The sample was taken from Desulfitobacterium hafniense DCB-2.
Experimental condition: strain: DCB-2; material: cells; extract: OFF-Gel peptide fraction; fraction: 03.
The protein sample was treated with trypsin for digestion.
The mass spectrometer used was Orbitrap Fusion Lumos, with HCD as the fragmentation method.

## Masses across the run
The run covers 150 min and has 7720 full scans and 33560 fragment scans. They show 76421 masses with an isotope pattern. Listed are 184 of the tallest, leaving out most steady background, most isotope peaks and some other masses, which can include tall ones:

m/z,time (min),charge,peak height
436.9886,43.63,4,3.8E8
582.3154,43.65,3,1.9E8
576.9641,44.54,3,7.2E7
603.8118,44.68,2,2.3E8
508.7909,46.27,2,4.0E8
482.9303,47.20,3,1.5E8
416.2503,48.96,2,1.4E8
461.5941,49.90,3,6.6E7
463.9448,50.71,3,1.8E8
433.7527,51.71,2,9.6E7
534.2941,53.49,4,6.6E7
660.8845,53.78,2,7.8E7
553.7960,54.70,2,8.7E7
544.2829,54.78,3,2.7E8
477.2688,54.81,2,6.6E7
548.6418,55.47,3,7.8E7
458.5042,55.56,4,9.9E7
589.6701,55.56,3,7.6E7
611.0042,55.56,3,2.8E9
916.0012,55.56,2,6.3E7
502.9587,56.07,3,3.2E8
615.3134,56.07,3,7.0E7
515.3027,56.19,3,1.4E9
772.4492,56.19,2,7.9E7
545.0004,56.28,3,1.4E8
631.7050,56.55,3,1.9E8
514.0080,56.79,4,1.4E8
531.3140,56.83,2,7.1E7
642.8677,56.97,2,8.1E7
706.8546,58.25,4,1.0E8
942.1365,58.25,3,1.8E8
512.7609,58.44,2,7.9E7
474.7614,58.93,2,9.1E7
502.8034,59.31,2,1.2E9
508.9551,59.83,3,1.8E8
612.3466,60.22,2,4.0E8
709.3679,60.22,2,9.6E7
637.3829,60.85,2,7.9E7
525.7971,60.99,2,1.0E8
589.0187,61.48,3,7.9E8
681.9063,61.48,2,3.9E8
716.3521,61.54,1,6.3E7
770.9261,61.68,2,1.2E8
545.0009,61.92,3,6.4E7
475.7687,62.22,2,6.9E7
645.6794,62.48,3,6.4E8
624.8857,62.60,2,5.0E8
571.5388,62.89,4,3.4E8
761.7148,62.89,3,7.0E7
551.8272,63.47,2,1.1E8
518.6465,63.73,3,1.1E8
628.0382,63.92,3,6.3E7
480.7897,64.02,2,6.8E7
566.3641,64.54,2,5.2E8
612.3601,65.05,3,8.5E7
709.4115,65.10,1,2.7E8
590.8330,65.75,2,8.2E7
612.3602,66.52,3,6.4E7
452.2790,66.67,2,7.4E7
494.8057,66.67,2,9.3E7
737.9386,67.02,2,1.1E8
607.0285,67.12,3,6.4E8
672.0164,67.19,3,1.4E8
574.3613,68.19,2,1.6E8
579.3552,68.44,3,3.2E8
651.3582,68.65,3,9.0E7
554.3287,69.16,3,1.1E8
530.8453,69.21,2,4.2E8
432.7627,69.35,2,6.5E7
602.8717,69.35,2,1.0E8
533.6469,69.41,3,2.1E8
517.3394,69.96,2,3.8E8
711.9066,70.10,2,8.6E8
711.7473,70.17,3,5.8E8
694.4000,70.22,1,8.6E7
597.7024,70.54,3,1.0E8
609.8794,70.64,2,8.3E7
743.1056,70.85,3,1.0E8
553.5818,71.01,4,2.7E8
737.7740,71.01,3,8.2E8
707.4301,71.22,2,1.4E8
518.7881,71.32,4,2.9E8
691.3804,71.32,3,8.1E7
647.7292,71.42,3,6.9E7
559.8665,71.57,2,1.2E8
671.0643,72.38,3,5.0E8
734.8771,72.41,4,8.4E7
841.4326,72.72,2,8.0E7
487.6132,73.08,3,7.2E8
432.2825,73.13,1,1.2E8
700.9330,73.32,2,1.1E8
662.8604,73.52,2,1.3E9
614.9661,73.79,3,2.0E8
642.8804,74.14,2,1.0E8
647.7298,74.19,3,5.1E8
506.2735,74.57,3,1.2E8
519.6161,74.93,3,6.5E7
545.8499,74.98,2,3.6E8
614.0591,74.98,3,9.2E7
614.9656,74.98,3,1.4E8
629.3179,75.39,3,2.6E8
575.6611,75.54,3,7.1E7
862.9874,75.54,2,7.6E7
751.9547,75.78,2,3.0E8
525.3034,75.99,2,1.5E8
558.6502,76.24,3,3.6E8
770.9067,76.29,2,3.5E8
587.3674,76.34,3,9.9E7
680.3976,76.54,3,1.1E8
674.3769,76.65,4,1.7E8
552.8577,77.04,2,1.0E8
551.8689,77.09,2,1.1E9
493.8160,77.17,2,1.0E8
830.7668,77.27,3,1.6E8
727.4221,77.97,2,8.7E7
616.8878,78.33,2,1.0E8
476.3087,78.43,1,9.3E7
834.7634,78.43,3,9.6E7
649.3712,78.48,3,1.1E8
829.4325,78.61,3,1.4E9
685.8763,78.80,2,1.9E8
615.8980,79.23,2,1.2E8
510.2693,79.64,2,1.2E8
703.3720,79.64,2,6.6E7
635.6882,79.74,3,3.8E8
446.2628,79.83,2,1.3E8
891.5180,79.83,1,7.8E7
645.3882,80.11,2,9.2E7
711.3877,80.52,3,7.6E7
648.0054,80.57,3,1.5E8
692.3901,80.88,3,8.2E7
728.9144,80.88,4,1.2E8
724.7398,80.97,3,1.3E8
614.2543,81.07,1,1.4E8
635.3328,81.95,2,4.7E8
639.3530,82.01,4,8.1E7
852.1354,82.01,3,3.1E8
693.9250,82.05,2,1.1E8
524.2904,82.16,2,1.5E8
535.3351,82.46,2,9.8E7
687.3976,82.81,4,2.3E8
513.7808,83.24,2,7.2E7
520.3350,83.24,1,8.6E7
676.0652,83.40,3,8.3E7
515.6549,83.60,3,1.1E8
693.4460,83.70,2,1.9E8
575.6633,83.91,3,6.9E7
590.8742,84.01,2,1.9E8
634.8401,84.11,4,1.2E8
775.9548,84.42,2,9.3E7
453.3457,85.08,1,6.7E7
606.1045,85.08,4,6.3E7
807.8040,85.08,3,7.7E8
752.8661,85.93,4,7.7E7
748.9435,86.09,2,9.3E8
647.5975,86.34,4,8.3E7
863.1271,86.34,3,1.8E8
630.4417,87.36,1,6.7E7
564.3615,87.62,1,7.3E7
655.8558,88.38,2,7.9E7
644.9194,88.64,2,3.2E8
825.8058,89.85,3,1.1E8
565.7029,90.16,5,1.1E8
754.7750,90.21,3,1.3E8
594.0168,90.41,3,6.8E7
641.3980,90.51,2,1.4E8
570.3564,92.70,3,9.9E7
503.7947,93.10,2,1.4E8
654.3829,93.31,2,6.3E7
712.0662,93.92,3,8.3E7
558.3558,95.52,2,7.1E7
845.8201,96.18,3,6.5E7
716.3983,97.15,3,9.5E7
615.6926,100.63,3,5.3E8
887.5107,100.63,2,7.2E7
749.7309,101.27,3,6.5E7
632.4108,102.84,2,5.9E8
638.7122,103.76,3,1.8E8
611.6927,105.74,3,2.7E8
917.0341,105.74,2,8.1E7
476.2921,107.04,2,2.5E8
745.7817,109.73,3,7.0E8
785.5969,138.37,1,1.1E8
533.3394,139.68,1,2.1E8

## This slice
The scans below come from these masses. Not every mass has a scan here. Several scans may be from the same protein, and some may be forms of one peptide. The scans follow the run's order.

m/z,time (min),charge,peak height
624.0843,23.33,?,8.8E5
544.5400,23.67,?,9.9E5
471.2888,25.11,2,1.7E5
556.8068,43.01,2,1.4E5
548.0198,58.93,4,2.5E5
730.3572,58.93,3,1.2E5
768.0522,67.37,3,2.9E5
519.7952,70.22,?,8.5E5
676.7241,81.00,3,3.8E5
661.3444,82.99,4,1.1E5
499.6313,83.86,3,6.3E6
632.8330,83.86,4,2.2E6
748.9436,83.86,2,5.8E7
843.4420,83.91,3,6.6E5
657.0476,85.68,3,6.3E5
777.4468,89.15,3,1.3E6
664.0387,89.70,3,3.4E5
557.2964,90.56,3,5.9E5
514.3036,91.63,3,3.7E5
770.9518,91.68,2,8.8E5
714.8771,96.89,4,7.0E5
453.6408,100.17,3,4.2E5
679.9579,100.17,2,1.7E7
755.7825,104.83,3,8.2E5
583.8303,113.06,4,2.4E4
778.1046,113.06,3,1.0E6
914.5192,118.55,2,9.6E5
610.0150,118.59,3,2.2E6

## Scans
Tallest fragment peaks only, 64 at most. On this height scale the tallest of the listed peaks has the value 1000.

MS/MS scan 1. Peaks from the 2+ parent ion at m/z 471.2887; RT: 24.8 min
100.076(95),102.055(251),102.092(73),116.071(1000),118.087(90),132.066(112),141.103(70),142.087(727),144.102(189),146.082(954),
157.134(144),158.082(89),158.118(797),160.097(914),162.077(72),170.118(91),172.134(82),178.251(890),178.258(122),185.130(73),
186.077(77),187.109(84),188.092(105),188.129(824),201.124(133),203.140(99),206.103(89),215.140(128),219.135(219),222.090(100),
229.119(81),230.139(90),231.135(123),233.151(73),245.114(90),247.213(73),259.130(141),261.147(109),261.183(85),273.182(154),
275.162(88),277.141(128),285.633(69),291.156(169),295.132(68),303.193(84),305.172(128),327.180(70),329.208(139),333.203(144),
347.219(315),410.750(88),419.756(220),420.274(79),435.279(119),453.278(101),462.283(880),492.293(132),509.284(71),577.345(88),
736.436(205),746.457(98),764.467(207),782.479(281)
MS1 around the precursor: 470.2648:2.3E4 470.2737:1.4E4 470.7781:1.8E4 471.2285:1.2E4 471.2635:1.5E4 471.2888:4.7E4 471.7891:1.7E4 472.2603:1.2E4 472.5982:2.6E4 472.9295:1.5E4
Identified fragments: no assignments
Peptide: no reliable match

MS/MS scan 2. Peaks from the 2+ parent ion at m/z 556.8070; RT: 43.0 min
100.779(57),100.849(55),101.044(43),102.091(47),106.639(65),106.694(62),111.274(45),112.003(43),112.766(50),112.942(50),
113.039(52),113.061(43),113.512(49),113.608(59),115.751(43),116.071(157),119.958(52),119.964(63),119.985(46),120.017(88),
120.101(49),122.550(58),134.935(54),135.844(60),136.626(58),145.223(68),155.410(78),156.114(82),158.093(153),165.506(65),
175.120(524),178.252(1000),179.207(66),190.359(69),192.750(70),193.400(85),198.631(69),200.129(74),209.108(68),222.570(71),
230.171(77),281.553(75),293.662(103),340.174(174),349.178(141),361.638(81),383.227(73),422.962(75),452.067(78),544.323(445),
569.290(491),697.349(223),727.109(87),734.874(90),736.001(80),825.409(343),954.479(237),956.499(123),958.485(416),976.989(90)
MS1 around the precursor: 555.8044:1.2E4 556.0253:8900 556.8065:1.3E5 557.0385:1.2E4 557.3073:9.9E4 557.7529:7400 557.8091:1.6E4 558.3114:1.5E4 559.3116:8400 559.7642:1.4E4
Identified fragments: {"158.093": "y1-NH3", "175.120": "y1", "230.171": "intact tag", "340.174": "b4-H2O 2+", "349.178": "b4 2+", "383.227": "b1", "544.323": "y4", "569.290": "b3", "697.349": "b4", "825.409": "b5"}
Peptide: (+229.16)-H(+15.99)ADQQIR
Conf.: 90%
Protein: Large ribosomal subunit protein uL1 (rplA, B8G1V1)

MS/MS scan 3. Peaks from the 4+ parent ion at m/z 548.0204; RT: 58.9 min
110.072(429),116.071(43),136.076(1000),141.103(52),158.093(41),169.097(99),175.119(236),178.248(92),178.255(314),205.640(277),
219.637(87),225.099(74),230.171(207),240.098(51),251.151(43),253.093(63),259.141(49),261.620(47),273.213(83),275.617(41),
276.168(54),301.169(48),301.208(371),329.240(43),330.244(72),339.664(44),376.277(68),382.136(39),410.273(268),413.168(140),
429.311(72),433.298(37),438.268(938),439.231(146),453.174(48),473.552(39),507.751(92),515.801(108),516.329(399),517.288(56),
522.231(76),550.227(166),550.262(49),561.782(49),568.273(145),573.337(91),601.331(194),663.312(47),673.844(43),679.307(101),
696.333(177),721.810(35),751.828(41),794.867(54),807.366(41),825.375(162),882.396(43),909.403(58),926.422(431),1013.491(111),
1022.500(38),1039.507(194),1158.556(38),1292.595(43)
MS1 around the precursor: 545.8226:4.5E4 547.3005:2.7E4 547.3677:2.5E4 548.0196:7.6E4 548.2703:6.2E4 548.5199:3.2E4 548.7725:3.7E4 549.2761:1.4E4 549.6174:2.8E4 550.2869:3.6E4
Identified fragments: {"110.072": "imm. H", "136.076": "imm. Y", "141.103": "internal-PA-CO", "158.093": "y1-NH3", "169.097": "internal-PA", "175.119": "y1", "219.637": "b2 2+", "225.099": "internal-DH-CO", "230.171": "intact tag", "251.151": "internal-HL", "253.093": "internal-DH", "259.141": "y2-NH3", "273.213": "a1", "276.168": "y2", "301.169": "b3 2+", "301.208": "b1", "339.664": "y5-H2O 2+", "382.136": "internal-EDH", "410.273": "a2", "413.168": "internal-PAED", "438.268": "b2", "439.231": "y3", "453.174": "internal-AEDH", "550.227": "internal-PAEDH", "550.262": "y4-H2O", "568.273": "y4", "573.337": "a3", "601.331": "b3", "663.312": "internal-PAEDHL", "673.844": "b10-H2O 2+", "679.307": "y5-NH3", "696.333": "y5", "794.867": "y13 2+", "807.366": "y6-H2O", "825.375": "y6", "909.403": "y7-NH3", "926.422": "y7", "1013.491": "b7", "1039.507": "y8", "1158.556": "y9-H2O"}
Peptide: (+229.16)-AHYPAEDHLTEQEYTR
Conf.: 99%
Protein: Adenosylcobinamide kinase (Dhaf_3286, B8G2F4)

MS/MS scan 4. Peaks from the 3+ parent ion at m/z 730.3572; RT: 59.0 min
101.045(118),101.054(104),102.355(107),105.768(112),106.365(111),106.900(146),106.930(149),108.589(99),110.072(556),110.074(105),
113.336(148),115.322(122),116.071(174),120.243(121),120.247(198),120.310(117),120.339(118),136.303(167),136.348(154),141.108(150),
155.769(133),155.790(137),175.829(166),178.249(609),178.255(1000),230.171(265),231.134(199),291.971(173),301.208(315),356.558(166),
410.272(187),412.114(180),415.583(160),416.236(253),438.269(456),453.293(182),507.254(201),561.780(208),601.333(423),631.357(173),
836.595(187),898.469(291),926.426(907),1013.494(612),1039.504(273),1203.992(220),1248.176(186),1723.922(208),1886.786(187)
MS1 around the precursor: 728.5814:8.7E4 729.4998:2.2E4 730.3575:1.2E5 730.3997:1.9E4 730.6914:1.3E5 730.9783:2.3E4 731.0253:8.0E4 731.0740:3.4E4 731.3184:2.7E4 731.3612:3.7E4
Same neutral mass as scan 3, at another charge and at about the same time. Shared peaks include scan 3's b1, b2, b3, b7, y7 and y8.
Identified fragments: {"110.072": "imm. H", "230.171": "intact tag", "301.208": "b1", "410.272": "a2", "438.269": "b2", "507.254": "b7 2+", "601.333": "b3", "898.469": "b6", "926.426": "y7", "1013.494": "b7", "1039.504": "y8"}
Peptide: (+229.16)-AHYPAEDHLTEQEYTR
Conf.: 90%
Protein: Adenosylcobinamide kinase (Dhaf_3286, B8G2F4)

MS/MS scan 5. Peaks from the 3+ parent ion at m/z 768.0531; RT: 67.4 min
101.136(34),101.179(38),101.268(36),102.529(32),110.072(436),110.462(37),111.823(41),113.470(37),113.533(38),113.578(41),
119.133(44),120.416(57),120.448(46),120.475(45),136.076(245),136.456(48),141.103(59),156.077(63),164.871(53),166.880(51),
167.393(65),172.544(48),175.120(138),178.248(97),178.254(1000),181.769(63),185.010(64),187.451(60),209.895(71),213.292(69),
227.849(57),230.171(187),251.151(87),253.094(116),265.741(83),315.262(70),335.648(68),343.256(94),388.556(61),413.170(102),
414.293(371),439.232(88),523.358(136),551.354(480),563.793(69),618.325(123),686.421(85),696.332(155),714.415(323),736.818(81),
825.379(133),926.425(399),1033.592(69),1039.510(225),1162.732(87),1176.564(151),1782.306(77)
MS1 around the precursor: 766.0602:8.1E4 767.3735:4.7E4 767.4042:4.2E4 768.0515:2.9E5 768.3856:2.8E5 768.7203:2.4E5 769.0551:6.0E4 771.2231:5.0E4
Compared with scan 3, the neutral mass is about 113.08 Da heavier. Shared peaks include scan 3's y1, y3, y5, y6, y7 and y8. Moved by the same mass: that scan's b1 to 414.293 (b2 here), b2 to 551.354 (b3 here), b3 to 714.415 (b4 here).
Identified fragments: {"110.072": "imm. H", "136.076": "imm. Y", "175.120": "y1", "230.171": "intact tag", "251.151": "internal-HL", "253.094": "internal-DH", "315.262": "a1", "343.256": "b1", "413.170": "internal-PAED", "414.293": "b2", "439.232": "y3", "523.358": "a3", "551.354": "b3", "563.793": "b8 2+", "686.421": "a4", "696.332": "y5", "714.415": "b4", "825.379": "y6", "926.425": "y7", "1039.510": "y8", "1176.564": "y9"}
Peptide: (+229.16)-LAHYPAEDHLTEQEYTR
Conf.: 99%
Protein: Adenosylcobinamide kinase (Dhaf_3286, B8G2F4)

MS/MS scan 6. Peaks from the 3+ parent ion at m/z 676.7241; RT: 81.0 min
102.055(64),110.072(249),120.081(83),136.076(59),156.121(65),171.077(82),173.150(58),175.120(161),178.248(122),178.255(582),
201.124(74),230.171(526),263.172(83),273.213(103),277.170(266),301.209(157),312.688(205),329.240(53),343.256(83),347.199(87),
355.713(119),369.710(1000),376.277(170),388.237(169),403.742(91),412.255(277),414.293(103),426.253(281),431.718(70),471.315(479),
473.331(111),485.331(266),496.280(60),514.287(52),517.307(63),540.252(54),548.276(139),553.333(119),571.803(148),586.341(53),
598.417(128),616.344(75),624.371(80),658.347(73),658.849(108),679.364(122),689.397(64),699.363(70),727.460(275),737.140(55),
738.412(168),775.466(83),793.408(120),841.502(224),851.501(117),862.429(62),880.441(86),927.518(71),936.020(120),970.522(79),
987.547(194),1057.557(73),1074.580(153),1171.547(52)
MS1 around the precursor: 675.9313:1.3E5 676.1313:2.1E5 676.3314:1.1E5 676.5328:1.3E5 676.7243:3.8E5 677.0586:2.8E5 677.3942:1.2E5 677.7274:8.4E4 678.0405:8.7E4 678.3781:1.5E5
Identified fragments: {"102.055": "imm. E", "175.120": "y1", "230.171": "intact tag", "273.213": "a1", "301.209": "b1", "388.237": "y4 2+", "414.293": "b2", "485.331": "b3", "598.417": "b4", "727.460": "b5", "775.466": "y4", "841.502": "b6", "970.522": "y6-NH3", "987.547": "y6", "1057.557": "y7-NH3", "1074.580": "y7"}
Peptide: (+229.16)-ALALENISPDNK(+229.16)ER
Conf.: 99%
Protein: Tetratricopeptide TPR_2 repeat protein (Dhaf_4917, B8G0H5)

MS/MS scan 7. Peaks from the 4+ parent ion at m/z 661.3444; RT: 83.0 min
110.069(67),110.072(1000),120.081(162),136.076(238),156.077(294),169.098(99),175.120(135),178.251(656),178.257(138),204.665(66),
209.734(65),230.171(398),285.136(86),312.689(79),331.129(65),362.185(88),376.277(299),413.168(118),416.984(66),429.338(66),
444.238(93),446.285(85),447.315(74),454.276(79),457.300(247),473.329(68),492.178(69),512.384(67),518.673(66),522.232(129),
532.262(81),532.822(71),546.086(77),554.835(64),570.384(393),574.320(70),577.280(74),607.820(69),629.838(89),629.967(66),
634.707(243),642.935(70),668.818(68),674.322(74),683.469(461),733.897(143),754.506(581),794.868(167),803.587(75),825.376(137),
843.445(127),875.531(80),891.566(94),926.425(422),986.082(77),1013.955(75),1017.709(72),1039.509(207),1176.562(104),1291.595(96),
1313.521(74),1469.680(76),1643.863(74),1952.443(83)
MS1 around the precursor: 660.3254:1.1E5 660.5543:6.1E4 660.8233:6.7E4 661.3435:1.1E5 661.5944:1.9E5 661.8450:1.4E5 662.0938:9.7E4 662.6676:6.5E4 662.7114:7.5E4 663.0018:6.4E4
Against scan 5, this peptide measures about 340.21 Da heavier. Recurring here: that scan's y1, y6, y7, y8 and y9. Shifted by that mass, divided by the ion's charge: that scan's b1 to 683.469 (b4 here), b2 to 754.506 (b5 here), b3 to 891.566 (b6 here), b8 2+ to 733.897 (b11 2+ here).
Identified fragments: {"110.072": "imm. H", "136.076": "imm. Y", "169.098": "internal-PA", "175.120": "y1", "230.171": "intact tag", "413.168": "internal-PAED", "446.285": "b6 2+", "457.300": "b2", "570.384": "b3", "683.469": "b4", "733.897": "b11 2+", "754.506": "b5", "794.868": "y13 2+", "825.376": "y6", "891.566": "b6", "926.425": "y7", "1039.509": "y8", "1176.562": "y9", "1291.595": "y10"}
Peptide: (+229.16)-NLLLAHYPAEDHLTEQEYTR
Conf.: 99%
Protein: Adenosylcobinamide kinase (Dhaf_3286, B8G2F4)

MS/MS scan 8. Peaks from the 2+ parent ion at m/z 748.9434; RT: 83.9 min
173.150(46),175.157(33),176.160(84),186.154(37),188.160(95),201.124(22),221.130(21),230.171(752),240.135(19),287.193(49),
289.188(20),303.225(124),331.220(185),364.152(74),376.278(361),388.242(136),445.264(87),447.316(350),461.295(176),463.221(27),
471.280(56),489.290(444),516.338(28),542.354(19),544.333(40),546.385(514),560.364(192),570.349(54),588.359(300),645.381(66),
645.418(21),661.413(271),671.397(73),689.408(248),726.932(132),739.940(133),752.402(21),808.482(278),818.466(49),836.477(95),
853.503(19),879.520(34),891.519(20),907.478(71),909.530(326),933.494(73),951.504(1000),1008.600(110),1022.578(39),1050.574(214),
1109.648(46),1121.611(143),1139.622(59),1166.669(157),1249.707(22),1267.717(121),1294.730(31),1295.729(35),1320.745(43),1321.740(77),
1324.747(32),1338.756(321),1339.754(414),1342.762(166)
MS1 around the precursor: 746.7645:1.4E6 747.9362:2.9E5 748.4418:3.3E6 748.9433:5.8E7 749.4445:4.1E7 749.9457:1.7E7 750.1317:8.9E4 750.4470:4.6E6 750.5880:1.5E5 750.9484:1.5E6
Identified fragments: {"201.124": "internal-TV", "230.171": "intact tag", "303.225": "a1", "331.220": "b1", "364.152": "internal-TFD", "376.278": "y1", "388.242": "b2", "447.316": "y2", "461.295": "a3", "463.221": "internal-VTFD", "471.280": "b3-H2O", "489.290": "b3", "546.385": "y3", "560.364": "a4", "570.349": "b4-H2O", "588.359": "b4", "661.413": "y4", "671.397": "b5-H2O", "689.408": "b5", "739.940": "precursor-H2O 2+", "808.482": "y5", "818.466": "b6-H2O", "836.477": "b6", "891.519": "y6-H2O", "909.530": "y6", "933.494": "b7-H2O", "951.504": "b7", "1008.600": "y7", "1022.578": "a8", "1050.574": "b8", "1109.648": "y8", "1121.611": "b9", "1166.669": "y9"}
Peptide: (+229.16)-TGTVTFDVAK(+229.16)
Conf.: 99%
Protein: Large ribosomal subunit protein uL1 (rplA, B8G1V1)

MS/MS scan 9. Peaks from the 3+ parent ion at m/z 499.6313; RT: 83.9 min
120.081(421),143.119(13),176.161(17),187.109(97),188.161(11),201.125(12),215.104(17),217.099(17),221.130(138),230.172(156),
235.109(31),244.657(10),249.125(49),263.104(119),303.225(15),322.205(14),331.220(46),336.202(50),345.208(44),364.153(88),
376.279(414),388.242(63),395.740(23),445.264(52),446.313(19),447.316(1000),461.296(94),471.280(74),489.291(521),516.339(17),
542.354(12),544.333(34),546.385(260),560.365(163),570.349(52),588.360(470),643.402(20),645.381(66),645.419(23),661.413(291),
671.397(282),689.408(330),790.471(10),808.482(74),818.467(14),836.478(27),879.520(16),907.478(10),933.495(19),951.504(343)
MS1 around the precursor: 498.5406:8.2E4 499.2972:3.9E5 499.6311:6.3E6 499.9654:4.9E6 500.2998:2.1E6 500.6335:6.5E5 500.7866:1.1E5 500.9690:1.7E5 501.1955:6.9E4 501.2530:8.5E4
The same neutral mass as scan 8, at another charge and at about the same time. The peaks in common include scan 8's b5, b6, b7, y1, y2, y3, y4 and y5.
Identified fragments: {"120.081": "imm. F", "187.109": "internal-DV-CO", "201.125": "internal-TV", "215.104": "internal-DV", "221.130": "internal-TF-CO", "230.172": "intact tag", "235.109": "internal-FD-CO", "249.125": "internal-TF", "263.104": "internal-FD", "303.225": "a1", "322.205": "y4-H2O 2+", "331.220": "b1", "364.153": "internal-TFD", "376.279": "y1", "388.242": "b2", "395.740": "y5-H2O 2+", "447.316": "y2", "461.296": "a3", "471.280": "b3-H2O", "489.291": "b3", "546.385": "y3", "560.365": "a4", "570.349": "b4-H2O", "588.360": "b4", "643.402": "y4-H2O", "661.413": "y4", "671.397": "b5-H2O", "689.408": "b5", "790.471": "y5-H2O", "808.482": "y5", "818.467": "b6-H2O", "836.478": "b6", "933.495": "b7-H2O", "951.504": "b7"}
Peptide: (+229.16)-TGTVTFDVAK(+229.16)
Conf.: 99%
Protein: Large ribosomal subunit protein uL1 (rplA, B8G1V1)

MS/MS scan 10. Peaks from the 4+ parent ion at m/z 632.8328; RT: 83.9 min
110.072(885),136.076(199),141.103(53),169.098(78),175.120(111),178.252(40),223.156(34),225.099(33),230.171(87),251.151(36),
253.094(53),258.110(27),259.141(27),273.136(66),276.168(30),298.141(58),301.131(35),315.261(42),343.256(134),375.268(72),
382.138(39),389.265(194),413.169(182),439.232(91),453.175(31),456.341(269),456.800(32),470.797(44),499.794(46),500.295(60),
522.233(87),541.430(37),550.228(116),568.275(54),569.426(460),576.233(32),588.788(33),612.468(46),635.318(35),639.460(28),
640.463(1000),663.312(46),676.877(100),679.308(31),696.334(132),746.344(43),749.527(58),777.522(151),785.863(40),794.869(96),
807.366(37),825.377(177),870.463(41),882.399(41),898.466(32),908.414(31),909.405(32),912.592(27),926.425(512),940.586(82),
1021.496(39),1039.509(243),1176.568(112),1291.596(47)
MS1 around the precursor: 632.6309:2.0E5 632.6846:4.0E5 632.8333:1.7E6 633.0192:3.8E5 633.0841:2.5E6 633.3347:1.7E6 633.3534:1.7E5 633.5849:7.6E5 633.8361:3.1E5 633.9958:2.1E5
Compared with scan 7, the neutral mass is about 114.05 Da lighter. Recurring here: scan 7's y1, y6, y7, y8, y9, y10 and y13 2+. Moved by the same mass: that scan's b2 to 343.256 (b1 here), b3 to 456.341 (b2 here), b4 to 569.426 (b3 here), b5 to 640.463 (b4 here), b6 to 777.522 (b5 here).
Identified fragments: {"110.072": "imm. H", "136.076": "imm. Y", "141.103": "internal-PA-CO", "169.098": "internal-PA", "175.120": "y1", "223.156": "internal-HL-CO", "225.099": "internal-DH-CO", "230.171": "intact tag", "251.151": "internal-HL", "253.094": "internal-DH", "258.110": "internal-EQ", "259.141": "y2-NH3", "273.136": "internal-HY-CO", "276.168": "y2", "298.141": "internal-PAE", "301.131": "internal-HY", "315.261": "a1", "343.256": "b1", "382.138": "internal-EDH", "389.265": "b5 2+", "413.169": "internal-PAED", "439.232": "y3", "453.175": "internal-AEDH", "456.341": "b2", "470.797": "b6 2+", "541.430": "a3", "550.228": "internal-PAEDH", "568.275": "y4", "569.426": "b3", "588.788": "y9 2+", "612.468": "a4", "640.463": "b4", "663.312": "internal-PAEDHL", "676.877": "b10 2+", "679.308": "y5-NH3", "696.334": "y5", "746.344": "y12 2+", "749.527": "a5", "777.522": "b5", "785.863": "y13-H2O 2+", "794.869": "y13 2+", "807.366": "y6-H2O", "825.377": "y6", "908.414": "y7-H2O", "909.405": "y7-NH3", "912.592": "a6", "926.425": "y7", "940.586": "b6", "1021.496": "y8-H2O", "1039.509": "y8", "1176.568": "y9", "1291.596": "y10"}
Peptide: (+229.16)-LLLAHYPAEDHLTEQEYTR
Conf.: 99%
Protein: Adenosylcobinamide kinase (Dhaf_3286, B8G2F4)

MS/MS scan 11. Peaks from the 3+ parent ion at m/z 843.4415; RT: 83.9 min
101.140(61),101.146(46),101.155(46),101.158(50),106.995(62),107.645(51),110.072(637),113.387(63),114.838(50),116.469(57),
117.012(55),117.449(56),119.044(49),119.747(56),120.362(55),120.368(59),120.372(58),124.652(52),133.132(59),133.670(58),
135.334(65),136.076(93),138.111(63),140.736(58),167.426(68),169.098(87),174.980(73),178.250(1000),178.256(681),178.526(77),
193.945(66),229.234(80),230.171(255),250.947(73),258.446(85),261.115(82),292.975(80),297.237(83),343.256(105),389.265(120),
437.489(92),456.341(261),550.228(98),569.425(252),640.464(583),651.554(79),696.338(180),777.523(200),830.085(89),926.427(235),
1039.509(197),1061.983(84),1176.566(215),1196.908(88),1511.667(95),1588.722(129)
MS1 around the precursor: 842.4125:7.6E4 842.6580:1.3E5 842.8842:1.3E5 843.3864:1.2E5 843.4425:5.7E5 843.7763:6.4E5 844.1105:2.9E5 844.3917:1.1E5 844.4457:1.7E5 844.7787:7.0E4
The same neutral mass as scan 10, at another charge and at about the same time. The peaks in common include that scan's b3, b4, b5, b5 2+, y5, y7, y8 and y9.
Identified fragments: {"110.072": "imm. H", "136.076": "imm. Y", "169.098": "internal-PA", "230.171": "intact tag", "343.256": "b1", "389.265": "b5 2+", "456.341": "b2", "550.228": "internal-PAEDH", "569.425": "b3", "640.464": "b4", "696.338": "y5", "777.523": "b5", "926.427": "y7", "1039.509": "y8", "1176.566": "y9", "1588.722": "y13"}
Peptide: (+229.16)-LLLAHYPAEDHLTEQEYTR
Conf.: 99%
Protein: Adenosylcobinamide kinase (Dhaf_3286, B8G2F4)

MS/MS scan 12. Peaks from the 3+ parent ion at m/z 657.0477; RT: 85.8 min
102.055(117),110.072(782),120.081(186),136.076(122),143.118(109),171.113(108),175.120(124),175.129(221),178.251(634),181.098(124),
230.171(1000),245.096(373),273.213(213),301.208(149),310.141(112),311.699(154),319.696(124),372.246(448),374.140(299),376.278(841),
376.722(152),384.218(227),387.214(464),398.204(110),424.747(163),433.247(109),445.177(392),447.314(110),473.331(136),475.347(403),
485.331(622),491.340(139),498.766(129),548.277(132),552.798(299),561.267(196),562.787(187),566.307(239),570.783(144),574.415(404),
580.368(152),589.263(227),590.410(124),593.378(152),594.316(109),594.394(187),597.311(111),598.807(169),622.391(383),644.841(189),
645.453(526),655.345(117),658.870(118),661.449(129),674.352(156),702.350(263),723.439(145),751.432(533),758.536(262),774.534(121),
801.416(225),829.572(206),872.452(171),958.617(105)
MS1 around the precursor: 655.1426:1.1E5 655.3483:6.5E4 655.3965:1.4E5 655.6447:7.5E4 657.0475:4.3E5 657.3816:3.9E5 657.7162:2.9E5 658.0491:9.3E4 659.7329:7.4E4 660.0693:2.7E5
Identified fragments: {"102.055": "imm. E", "110.072": "imm. H", "230.171": "intact tag", "273.213": "a1", "301.208": "b1", "311.699": "b4 2+", "372.246": "b2", "376.278": "y1", "475.347": "y2", "485.331": "b3", "570.783": "b8 2+", "574.415": "y3", "594.394": "a4", "622.391": "b4", "645.453": "y4", "723.439": "a5", "751.432": "b5", "758.536": "y5", "829.572": "y6", "958.617": "y7"}
Peptide: (+229.16)-AALHEP(+15.99)M(+15.99)EALAVVK(+229.16)
Conf.: 75%
Alternative assignments: something unlisted 25%
Protein: Large ribosomal subunit protein uL1 (rplA, B8G1V1), if the peptide is right

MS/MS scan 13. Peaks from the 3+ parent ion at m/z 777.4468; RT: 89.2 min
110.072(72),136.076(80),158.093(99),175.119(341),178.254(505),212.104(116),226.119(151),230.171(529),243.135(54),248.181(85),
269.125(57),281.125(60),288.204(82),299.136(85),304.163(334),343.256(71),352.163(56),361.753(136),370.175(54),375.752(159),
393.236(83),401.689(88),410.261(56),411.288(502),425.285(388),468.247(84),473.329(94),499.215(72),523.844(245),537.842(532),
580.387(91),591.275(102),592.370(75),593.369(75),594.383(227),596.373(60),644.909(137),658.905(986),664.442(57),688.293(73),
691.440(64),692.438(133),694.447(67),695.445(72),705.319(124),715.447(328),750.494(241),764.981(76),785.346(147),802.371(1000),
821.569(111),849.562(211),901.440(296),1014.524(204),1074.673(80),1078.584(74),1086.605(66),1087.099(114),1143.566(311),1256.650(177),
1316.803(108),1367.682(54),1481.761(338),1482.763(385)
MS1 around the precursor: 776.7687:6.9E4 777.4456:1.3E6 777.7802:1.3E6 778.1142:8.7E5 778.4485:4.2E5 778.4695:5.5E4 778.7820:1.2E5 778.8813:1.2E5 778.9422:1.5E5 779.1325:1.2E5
Identified fragments: {"136.076": "imm. Y", "158.093": "y1-NH3", "175.119": "y1", "212.104": "internal-PN", "226.119": "internal-PQ", "230.171": "intact tag", "243.135": "internal-LE", "281.125": "internal-PNS-H2O", "299.136": "internal-PNS", "304.163": "y2", "370.175": "internal-PNSA", "375.752": "b2 2+", "393.236": "b1", "401.689": "y7 2+", "425.285": "b3 2+", "468.247": "internal-PQLE", "499.215": "internal-PNSAE", "537.842": "b5 2+", "591.275": "y5", "594.383": "b6 2+", "658.905": "b7 2+", "688.293": "y6-NH3", "705.319": "y6", "715.447": "b8 2+", "750.494": "b2", "764.981": "b9 2+", "785.346": "y7-NH3", "802.371": "y7", "821.569": "a3", "849.562": "b3", "901.440": "y8", "1014.524": "y9", "1074.673": "b5", "1143.566": "y10", "1256.650": "y11", "1316.803": "b7", "1367.682": "y12-NH3", "1481.761": "y13", "1482.763": "y13 iso1"}
Peptide: (+229.16)-YK(+229.16)VPQLEIVPNSAEER
Conf.: 99%
Protein: Alpha-S1-casein (CSN1S1, P02662, Bos taurus), a common contaminant

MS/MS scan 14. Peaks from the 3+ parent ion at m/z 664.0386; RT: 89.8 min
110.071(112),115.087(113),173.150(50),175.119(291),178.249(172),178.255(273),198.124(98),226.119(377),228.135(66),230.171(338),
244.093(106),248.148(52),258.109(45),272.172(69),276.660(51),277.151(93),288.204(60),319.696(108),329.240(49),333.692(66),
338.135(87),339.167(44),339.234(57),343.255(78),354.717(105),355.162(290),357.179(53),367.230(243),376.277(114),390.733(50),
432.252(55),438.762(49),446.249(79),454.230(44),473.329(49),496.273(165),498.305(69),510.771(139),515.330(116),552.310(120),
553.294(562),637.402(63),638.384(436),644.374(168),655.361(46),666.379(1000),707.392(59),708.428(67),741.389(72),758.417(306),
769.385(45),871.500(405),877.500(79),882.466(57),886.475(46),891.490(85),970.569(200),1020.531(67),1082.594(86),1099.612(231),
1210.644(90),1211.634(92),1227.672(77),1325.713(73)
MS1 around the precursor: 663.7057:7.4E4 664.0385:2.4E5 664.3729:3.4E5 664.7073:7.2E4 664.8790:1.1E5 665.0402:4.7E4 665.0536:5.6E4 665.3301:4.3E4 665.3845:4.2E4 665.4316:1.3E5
Identified fragments: {"110.071": "imm. H", "175.119": "y1", "198.124": "internal-PQ-CO", "226.119": "internal-PQ", "228.135": "internal-LN", "230.171": "intact tag", "244.093": "internal-NE", "258.109": "internal-QE", "277.151": "b3 2+", "288.204": "y2", "333.692": "b4 2+", "339.167": "internal-QEV-H2O", "339.234": "a1", "355.162": "internal-PQE", "357.179": "internal-QEV", "367.230": "b1", "446.249": "b6 2+", "454.230": "internal-PQEV", "496.273": "b2", "498.305": "y4-NH3", "510.771": "b7 2+", "515.330": "y4", "553.294": "b3", "638.384": "a4", "644.374": "y5", "666.379": "b4", "741.389": "y6-NH3", "758.417": "y6", "871.500": "y7", "891.490": "b6", "970.569": "y8", "1020.531": "b7", "1082.594": "y9-NH3", "1099.612": "y9", "1210.644": "y10-NH3", "1227.672": "y10"}
Peptide: (+229.16)-HQ(+0.98)GLPQEVLNENLLR
Conf.: 99%
Protein: Alpha-S1-casein (CSN1S1, P02662, Bos taurus), a common contaminant

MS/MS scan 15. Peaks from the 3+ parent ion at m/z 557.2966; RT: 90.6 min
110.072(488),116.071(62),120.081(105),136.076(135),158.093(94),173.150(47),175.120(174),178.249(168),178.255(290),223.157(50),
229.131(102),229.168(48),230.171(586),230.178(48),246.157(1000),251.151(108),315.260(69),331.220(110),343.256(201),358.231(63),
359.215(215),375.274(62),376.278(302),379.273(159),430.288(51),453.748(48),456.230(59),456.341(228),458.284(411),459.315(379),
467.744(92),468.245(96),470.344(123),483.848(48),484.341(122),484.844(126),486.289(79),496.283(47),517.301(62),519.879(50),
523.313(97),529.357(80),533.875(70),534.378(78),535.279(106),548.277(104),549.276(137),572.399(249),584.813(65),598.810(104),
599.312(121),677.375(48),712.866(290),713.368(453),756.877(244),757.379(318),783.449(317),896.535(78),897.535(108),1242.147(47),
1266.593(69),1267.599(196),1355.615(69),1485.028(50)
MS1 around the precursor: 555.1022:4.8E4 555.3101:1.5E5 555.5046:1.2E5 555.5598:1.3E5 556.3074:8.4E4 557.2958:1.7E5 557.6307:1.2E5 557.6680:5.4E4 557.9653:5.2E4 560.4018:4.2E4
Identified fragments: no assignments
Peptide: no confident match

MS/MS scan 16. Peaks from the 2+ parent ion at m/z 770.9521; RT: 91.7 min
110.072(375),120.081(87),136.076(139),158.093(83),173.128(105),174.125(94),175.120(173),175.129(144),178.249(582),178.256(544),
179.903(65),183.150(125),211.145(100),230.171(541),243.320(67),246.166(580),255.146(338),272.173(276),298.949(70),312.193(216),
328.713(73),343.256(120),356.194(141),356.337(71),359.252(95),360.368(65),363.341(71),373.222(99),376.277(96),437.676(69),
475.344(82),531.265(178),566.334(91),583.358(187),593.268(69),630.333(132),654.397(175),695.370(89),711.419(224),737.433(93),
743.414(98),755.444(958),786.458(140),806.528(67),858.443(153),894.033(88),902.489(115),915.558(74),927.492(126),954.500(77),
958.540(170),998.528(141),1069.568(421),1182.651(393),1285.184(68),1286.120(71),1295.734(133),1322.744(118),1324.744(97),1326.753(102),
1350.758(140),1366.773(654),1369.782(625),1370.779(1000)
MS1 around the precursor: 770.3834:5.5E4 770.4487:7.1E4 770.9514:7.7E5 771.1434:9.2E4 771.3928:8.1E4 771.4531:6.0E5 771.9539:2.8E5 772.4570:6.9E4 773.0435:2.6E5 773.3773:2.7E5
Identified fragments: {"158.093": "y1-NH3", "175.120": "y1", "230.171": "intact tag", "255.146": "y2-NH3", "272.173": "y2", "312.193": "internal-PLT", "343.256": "b1", "356.194": "y3-NH3", "373.222": "y3", "566.334": "y5-NH3", "583.358": "y5", "654.397": "y6", "737.433": "y7-H2O", "755.444": "y7", "786.458": "b6", "927.492": "y9", "958.540": "b8", "998.528": "y10", "1366.773": "b12"}
Peptide: (+229.16)-LVTAGDTAPLTPR
Conf.: 99%
Protein: Nickel-dependent hydrogenase large subunit (Dhaf_3270, B8G2D8)

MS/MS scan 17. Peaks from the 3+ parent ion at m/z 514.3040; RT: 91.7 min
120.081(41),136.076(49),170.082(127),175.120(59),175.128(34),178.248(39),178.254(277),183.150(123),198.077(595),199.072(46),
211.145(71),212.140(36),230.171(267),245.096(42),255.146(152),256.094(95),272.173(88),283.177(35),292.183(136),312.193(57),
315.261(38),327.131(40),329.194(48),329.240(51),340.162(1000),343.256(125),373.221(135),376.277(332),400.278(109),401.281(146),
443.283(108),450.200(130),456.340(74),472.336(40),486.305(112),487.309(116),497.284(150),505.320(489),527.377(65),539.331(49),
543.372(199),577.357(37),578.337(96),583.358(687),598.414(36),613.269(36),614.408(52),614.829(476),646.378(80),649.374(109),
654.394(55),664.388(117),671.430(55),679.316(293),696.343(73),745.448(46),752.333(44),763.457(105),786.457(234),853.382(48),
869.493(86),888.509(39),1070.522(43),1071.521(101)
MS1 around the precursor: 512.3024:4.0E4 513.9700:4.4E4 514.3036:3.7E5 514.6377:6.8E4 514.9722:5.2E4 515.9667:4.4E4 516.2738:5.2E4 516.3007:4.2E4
Same neutral mass as scan 16, at another charge and at about the same time. Shared peaks include that scan's b1, b6, y1, y2, y3, y5 and y6.
Identified fragments: {"175.120": "y1", "230.171": "intact tag", "255.146": "y2-NH3", "272.173": "y2", "283.177": "y5-H2O 2+", "292.183": "y5 2+", "312.193": "internal-PLT", "315.261": "a1", "343.256": "b1", "373.221": "y3", "486.305": "y4", "543.372": "b3", "583.358": "y5", "614.408": "b4", "654.394": "y6", "671.430": "b5", "786.457": "b6", "869.493": "b7-H2O"}
Peptide: (+229.16)-LVTAGDTAPLTPR
Conf.: 99%
Protein: Nickel-dependent hydrogenase large subunit (Dhaf_3270, B8G2D8)

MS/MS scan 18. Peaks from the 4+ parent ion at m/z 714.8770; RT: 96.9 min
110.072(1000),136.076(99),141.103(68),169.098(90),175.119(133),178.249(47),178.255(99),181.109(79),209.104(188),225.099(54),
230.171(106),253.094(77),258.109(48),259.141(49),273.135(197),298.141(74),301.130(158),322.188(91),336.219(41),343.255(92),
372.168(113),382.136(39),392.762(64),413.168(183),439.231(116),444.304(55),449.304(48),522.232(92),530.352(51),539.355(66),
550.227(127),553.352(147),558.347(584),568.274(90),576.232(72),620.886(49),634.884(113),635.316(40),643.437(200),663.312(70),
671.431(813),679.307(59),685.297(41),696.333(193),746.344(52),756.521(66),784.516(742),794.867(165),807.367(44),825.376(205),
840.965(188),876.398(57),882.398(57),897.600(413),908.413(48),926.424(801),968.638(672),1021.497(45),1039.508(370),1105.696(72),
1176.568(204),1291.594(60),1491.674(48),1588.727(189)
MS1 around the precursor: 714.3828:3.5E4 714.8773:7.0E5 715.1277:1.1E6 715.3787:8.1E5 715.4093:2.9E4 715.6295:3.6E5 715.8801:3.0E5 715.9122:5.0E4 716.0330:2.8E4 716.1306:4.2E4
Compared with scan 7, this peptide measures about 214.13 Da heavier. Shared peaks include scan 7's y1, y6, y7, y8, y9, y10 and y13 2+. Shifted by that mass: that scan's b2 to 671.431 (b4 here), b3 to 784.516 (b5 here), b4 to 897.600 (b6 here), b5 to 968.638 (b7 here), b6 to 1105.696 (b8 here).
Identified fragments: {"110.072": "imm. H", "136.076": "imm. Y", "141.103": "internal-PA-CO", "169.098": "internal-PA", "175.119": "y1", "181.109": "internal-AH-CO", "209.104": "internal-AH", "225.099": "internal-DH-CO", "230.171": "intact tag", "253.094": "internal-DH", "258.109": "internal-EQ", "259.141": "y2-NH3", "273.135": "internal-HY-CO", "298.141": "internal-PAE", "301.130": "internal-HY", "322.188": "internal-LAH", "343.255": "b1", "372.168": "internal-AHY", "382.136": "internal-EDH", "413.168": "internal-PAED", "439.231": "y3", "444.304": "b2", "530.352": "a3", "550.227": "internal-PAEDH", "553.352": "b8 2+", "558.347": "b3", "568.274": "y4", "634.884": "b9 2+", "643.437": "a4", "663.312": "internal-PAEDHL", "671.431": "b4", "679.307": "y5-NH3", "696.333": "y5", "746.344": "y12 2+", "756.521": "a5", "784.516": "b5", "794.867": "y13 2+", "807.367": "y6-H2O", "825.376": "y6", "840.965": "b13 2+", "876.398": "y14 2+", "897.600": "b6", "908.413": "y7-H2O", "926.424": "y7", "968.638": "b7", "1021.497": "y8-H2O", "1039.508": "y8", "1105.696": "b8", "1176.568": "y9", "1291.594": "y10", "1491.674": "y12", "1588.727": "y13"}
Peptide: (+229.16)-LTNLLLAHYPAEDHLTEQEYTR
Conf.: 99%
Protein: Adenosylcobinamide kinase (Dhaf_3286, B8G2F4)

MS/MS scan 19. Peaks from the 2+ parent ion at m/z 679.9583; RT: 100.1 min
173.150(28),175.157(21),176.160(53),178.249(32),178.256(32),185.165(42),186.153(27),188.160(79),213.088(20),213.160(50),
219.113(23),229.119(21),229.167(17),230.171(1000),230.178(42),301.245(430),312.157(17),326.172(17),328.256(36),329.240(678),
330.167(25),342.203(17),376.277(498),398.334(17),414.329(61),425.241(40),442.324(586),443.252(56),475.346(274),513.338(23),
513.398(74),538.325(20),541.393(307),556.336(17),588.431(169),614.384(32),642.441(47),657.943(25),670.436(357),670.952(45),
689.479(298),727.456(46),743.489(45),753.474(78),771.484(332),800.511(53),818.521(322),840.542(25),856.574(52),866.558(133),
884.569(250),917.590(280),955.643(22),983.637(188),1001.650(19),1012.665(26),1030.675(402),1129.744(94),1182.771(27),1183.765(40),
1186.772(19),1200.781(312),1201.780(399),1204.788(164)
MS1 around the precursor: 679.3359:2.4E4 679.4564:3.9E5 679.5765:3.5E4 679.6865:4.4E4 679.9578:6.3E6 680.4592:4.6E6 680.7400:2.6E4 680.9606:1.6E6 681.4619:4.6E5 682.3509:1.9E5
Identified fragments: {"185.165": "internal-LV-CO", "213.160": "internal-LV", "229.119": "internal-VE", "230.171": "intact tag", "301.245": "a1", "312.157": "internal-VET-H2O", "329.240": "b1", "330.167": "internal-VET", "342.203": "internal-LVE", "376.277": "y1", "414.329": "a2", "442.324": "b2", "443.252": "internal-LVET", "475.346": "y2", "513.398": "a3", "541.393": "b3", "588.431": "y3", "642.441": "a4", "670.436": "b4", "670.952": "precursor-H2O 2+", "689.479": "y4", "743.489": "a5", "753.474": "b5-H2O", "771.484": "b5", "800.511": "y5-H2O", "818.521": "y5", "856.574": "a6", "866.558": "b6-H2O", "884.569": "b6", "917.590": "y6", "955.643": "a7", "983.637": "b7", "1012.665": "y7-H2O", "1030.675": "y7"}
Peptide: (+229.16)-VLVETLVK(+229.16)
Conf.: 99%
Protein: Large ribosomal subunit protein uL1 (rplA, B8G1V1)

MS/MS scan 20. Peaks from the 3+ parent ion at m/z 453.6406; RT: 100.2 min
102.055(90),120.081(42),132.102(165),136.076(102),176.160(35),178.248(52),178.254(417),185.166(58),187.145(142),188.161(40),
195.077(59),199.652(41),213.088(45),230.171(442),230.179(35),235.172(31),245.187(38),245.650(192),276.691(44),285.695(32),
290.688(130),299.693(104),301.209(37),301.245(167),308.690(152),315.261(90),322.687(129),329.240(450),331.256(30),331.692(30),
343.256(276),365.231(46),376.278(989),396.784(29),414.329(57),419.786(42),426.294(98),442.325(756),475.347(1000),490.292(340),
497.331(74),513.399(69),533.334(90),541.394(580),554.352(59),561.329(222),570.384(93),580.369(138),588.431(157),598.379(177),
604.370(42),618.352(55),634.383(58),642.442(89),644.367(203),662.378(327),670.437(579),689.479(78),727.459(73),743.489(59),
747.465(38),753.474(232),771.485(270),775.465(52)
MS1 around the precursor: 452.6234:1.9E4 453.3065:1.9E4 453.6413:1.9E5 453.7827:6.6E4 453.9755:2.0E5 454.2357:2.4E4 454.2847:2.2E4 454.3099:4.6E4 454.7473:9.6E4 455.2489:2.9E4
The same neutral mass as scan 19, at another charge and at about the same time. Shared peaks include that scan's b2, b3, b4, b5, y1, y2, y3 and y4.
Identified fragments: {"102.055": "imm. E", "230.171": "intact tag", "301.245": "a1", "329.240": "b1", "376.278": "y1", "414.329": "a2", "442.325": "b2", "475.347": "y2", "513.399": "a3", "541.394": "b3", "588.431": "y3", "642.442": "a4", "670.437": "b4", "689.479": "y4", "743.489": "a5", "753.474": "b5-H2O", "771.485": "b5"}
Peptide: (+229.16)-VLVETLVK(+229.16)
Conf.: 99%
Protein: Large ribosomal subunit protein uL1 (rplA, B8G1V1)

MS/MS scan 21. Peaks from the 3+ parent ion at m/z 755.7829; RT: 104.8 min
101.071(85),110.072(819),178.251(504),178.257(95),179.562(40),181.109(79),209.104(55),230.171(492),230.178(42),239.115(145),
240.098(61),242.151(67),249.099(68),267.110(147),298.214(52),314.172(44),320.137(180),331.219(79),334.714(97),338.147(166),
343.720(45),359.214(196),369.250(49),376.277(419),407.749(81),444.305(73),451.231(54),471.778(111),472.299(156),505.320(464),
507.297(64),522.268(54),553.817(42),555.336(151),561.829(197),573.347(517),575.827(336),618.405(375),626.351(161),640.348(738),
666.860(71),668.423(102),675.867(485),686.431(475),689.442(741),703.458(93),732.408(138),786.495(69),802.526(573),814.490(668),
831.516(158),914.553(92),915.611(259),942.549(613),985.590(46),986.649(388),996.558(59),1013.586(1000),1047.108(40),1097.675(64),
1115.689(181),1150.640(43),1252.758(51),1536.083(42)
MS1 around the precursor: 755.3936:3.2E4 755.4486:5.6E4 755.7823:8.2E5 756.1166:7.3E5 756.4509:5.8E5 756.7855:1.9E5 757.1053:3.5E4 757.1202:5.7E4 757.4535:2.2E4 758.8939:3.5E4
Identified fragments: {"101.071": "imm. Q", "110.072": "imm. H", "181.109": "internal-AH-CO", "209.104": "internal-AH", "230.171": "intact tag", "239.115": "internal-HE-CO", "242.151": "internal-LQ", "249.099": "internal-HE-H2O", "267.110": "internal-HE", "298.214": "internal-ALL", "314.172": "internal-EAL", "320.137": "internal-AHE-H2O", "331.219": "a1", "338.147": "internal-AHE", "359.214": "b1", "369.250": "internal-ALLA", "376.277": "y1", "444.305": "a2", "451.231": "internal-HEAL", "472.299": "b2", "505.320": "y2", "555.336": "b3-H2O", "573.347": "b3", "575.827": "b8 2+", "618.405": "y3", "640.348": "b9 2+", "666.860": "b10-H2O 2+", "668.423": "b4-H2O", "675.867": "b10 2+", "686.431": "b4", "689.442": "y4", "732.408": "b11 2+", "786.495": "a5", "802.526": "y5", "814.490": "b5", "914.553": "a6", "915.611": "y6", "942.549": "b6", "985.590": "a7", "986.649": "y7", "996.558": "b7-NH3", "1013.586": "b7", "1097.675": "y8-H2O", "1115.689": "y8", "1150.640": "b8", "1252.758": "y9"}
Peptide: (+229.16)-ELTLQQAHEALLAIEK(+229.16)
Conf.: 99%
Protein: Threonine/serine exporter-like N-terminal domain-containing protein (Dhaf_0768, B8FW46)

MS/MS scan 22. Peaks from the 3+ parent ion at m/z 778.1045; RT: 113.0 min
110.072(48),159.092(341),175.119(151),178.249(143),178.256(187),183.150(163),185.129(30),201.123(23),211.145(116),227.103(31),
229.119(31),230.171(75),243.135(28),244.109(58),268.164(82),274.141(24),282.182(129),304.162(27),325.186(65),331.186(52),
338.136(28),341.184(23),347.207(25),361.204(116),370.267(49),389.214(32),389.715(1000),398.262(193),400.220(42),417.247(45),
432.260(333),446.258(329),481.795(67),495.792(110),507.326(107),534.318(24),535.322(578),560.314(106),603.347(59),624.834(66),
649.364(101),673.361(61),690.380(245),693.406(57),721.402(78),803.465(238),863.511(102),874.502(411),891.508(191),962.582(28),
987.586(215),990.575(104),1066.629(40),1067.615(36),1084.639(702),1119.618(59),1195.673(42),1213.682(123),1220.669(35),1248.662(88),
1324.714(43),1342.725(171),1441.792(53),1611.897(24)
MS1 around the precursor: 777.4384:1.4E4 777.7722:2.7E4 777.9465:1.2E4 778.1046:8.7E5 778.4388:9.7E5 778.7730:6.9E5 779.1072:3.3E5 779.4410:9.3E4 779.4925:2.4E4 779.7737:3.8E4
Identified fragments: {"110.072": "imm. H", "159.092": "imm. W", "175.119": "y1", "183.150": "internal-PL-CO", "185.129": "internal-LA", "201.123": "internal-LS", "211.145": "internal-PL", "227.103": "internal-EP", "229.119": "internal-VE", "230.171": "intact tag", "243.135": "internal-LE", "244.109": "internal-WG", "268.164": "b3 2+", "274.141": "internal-SSV", "282.182": "internal-PLA", "304.162": "y2", "361.204": "b4 2+", "370.267": "a2", "389.715": "b5 2+", "398.262": "b2", "400.220": "y3-NH3", "417.247": "y3", "446.258": "b6 2+", "495.792": "b7 2+", "507.326": "a3", "535.322": "b3", "560.314": "b8 2+", "603.347": "y5", "624.834": "b9 2+", "673.361": "b10 2+", "690.380": "y6", "693.406": "a4", "721.402": "b4", "803.465": "y7", "863.511": "a6", "874.502": "y8", "891.508": "b6", "962.582": "a7", "987.586": "y9", "990.575": "b7", "1066.629": "y10-H2O", "1067.615": "y10-NH3", "1084.639": "y10", "1119.618": "b8", "1195.673": "y11-H2O", "1213.682": "y11", "1220.669": "a9", "1248.662": "b9", "1324.714": "y12-H2O", "1342.725": "y12", "1441.792": "y13", "1611.897": "y15"}
Peptide: (+229.16)-PAHWGLVEEPLALSSVLER
Conf.: 99%
Protein: Adenosylcobinamide kinase (Dhaf_3286, B8G2F4)

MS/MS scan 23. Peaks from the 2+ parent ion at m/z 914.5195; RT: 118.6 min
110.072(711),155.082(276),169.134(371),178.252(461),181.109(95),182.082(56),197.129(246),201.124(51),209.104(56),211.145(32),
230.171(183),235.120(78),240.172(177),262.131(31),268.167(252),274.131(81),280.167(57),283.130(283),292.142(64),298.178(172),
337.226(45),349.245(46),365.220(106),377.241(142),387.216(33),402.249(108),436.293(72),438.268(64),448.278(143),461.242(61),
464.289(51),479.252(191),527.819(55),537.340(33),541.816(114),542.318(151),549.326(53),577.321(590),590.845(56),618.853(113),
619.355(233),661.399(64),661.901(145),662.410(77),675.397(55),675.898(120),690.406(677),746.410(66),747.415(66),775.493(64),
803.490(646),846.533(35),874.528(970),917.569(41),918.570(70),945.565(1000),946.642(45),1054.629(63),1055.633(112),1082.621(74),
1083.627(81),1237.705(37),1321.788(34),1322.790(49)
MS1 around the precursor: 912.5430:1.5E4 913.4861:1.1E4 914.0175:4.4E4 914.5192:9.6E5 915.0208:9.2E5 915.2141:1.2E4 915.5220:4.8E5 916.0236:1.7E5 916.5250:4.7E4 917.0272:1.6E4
Identified fragments: {"110.072": "imm. H", "155.082": "internal-PG", "169.134": "internal-PV-CO", "181.109": "internal-AH-CO", "182.082": "y1", "197.129": "internal-PV", "201.124": "internal-VT", "209.104": "internal-AH", "211.145": "internal-LP", "230.171": "intact tag", "235.120": "internal-HP", "268.167": "internal-PGL", "280.167": "internal-PVT-H2O", "283.130": "y2", "292.142": "internal-HPG", "298.178": "internal-PVT", "349.245": "a1", "365.220": "internal-PGLP", "377.241": "b1", "448.278": "b2", "461.242": "y4-H2O", "464.289": "internal-PGLPV", "479.252": "y4", "541.816": "b8 2+", "542.318": "b8 2+ iso1", "549.326": "a3", "577.321": "b3", "618.853": "b10 2+", "662.410": "a4", "675.397": "b11 2+", "690.406": "b4", "746.410": "y7", "775.493": "a5", "803.490": "b5", "846.533": "a6", "874.528": "b6", "917.569": "a7", "945.565": "b7", "1054.629": "a8", "1082.621": "b8", "1083.627": "b8 iso1"}
Peptide: (+229.16)-FAELLAAHPGLPVTY
Conf.: 99%
Protein: Adenosylcobinamide kinase (Dhaf_3286, B8G2F4)

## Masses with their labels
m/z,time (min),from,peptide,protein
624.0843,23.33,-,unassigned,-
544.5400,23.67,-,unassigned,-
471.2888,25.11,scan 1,unassigned,-
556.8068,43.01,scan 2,(+229.16)-H(+15.99)ADQQIR,rplA
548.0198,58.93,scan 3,(+229.16)-AHYPAEDHLTEQEYTR,Adenosylcobinamide kinase (B8G2F4)
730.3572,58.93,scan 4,(+229.16)-AHYPAEDHLTEQEYTR,Adenosylcobinamide kinase (B8G2F4)
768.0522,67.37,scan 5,(+229.16)-LAHYPAEDHLTEQEYTR,Adenosylcobinamide kinase (B8G2F4)
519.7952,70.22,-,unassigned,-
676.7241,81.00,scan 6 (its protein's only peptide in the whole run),(+229.16)-ALALENISPDNK(+229.16)ER,Tetratricopeptide TPR_2 repeat protein (B8G0H5) (rests on one peptide)
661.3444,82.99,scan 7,(+229.16)-NLLLAHYPAEDHLTEQEYTR,Adenosylcobinamide kinase (B8G2F4)
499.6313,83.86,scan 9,(+229.16)-TGTVTFDVAK(+229.16),rplA
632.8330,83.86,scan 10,(+229.16)-LLLAHYPAEDHLTEQEYTR,Adenosylcobinamide kinase (B8G2F4)
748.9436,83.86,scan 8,(+229.16)-TGTVTFDVAK(+229.16),rplA
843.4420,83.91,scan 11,(+229.16)-LLLAHYPAEDHLTEQEYTR,Adenosylcobinamide kinase (B8G2F4)
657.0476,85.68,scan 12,(+229.16)-AALHEP(+15.99)M(+15.99)EALAVVK(+229.16) (uncertain),"rplA, if the peptide is right"
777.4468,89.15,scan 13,(+229.16)-YK(+229.16)VPQLEIVPNSAEER,"CSN1S1 of Bos taurus, a contaminant"
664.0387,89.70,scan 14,(+229.16)-HQ(+0.98)GLPQEVLNENLLR,"CSN1S1 of Bos taurus, a contaminant"
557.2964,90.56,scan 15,unassigned,-
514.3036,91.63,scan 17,(+229.16)-LVTAGDTAPLTPR,Nickel-dependent hydrogenase large subunit (B8G2D8)
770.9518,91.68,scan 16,(+229.16)-LVTAGDTAPLTPR,Nickel-dependent hydrogenase large subunit (B8G2D8)
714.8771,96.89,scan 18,(+229.16)-LTNLLLAHYPAEDHLTEQEYTR,Adenosylcobinamide kinase (B8G2F4)
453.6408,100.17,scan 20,(+229.16)-VLVETLVK(+229.16),rplA
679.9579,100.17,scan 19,(+229.16)-VLVETLVK(+229.16),rplA
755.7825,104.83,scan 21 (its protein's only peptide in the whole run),(+229.16)-ELTLQQAHEALLAIEK(+229.16),Threonine/serine exporter-like N-terminal domain-containing protein (B8FW46) (rests on one peptide)
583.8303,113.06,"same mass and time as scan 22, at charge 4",(+229.16)-PAHWGLVEEPLALSSVLER,Adenosylcobinamide kinase (B8G2F4)
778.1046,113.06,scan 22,(+229.16)-PAHWGLVEEPLALSSVLER,Adenosylcobinamide kinase (B8G2F4)
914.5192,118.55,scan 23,(+229.16)-FAELLAAHPGLPVTY,Adenosylcobinamide kinase (B8G2F4)
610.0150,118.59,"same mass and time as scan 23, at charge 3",(+229.16)-FAELLAAHPGLPVTY,Adenosylcobinamide kinase (B8G2F4)

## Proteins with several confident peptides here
- Scans 2, 8, 9, 19 and 20: 3 peptides of Large ribosomal subunit protein uL1 (rplA, B8G1V1). These scans cover residues 54-60, 142-151 and 191-198 of its 230 residues. Scan 12 may belong here too.
- Scans 3, 4, 5, 7, 10, 11, 18, 22 and 23: 7 peptides of Adenosylcobinamide kinase (Dhaf_3286, B8G2F4). These scans cover residues 18-32, 55-73 and 90-111 of its 204 residues.
- Scans 13 and 14: 2 peptides of Alpha-S1-casein (CSN1S1, P02662, Bos taurus), a common contaminant. These scans cover residues 23-37 and 119-134 of its 214 residues.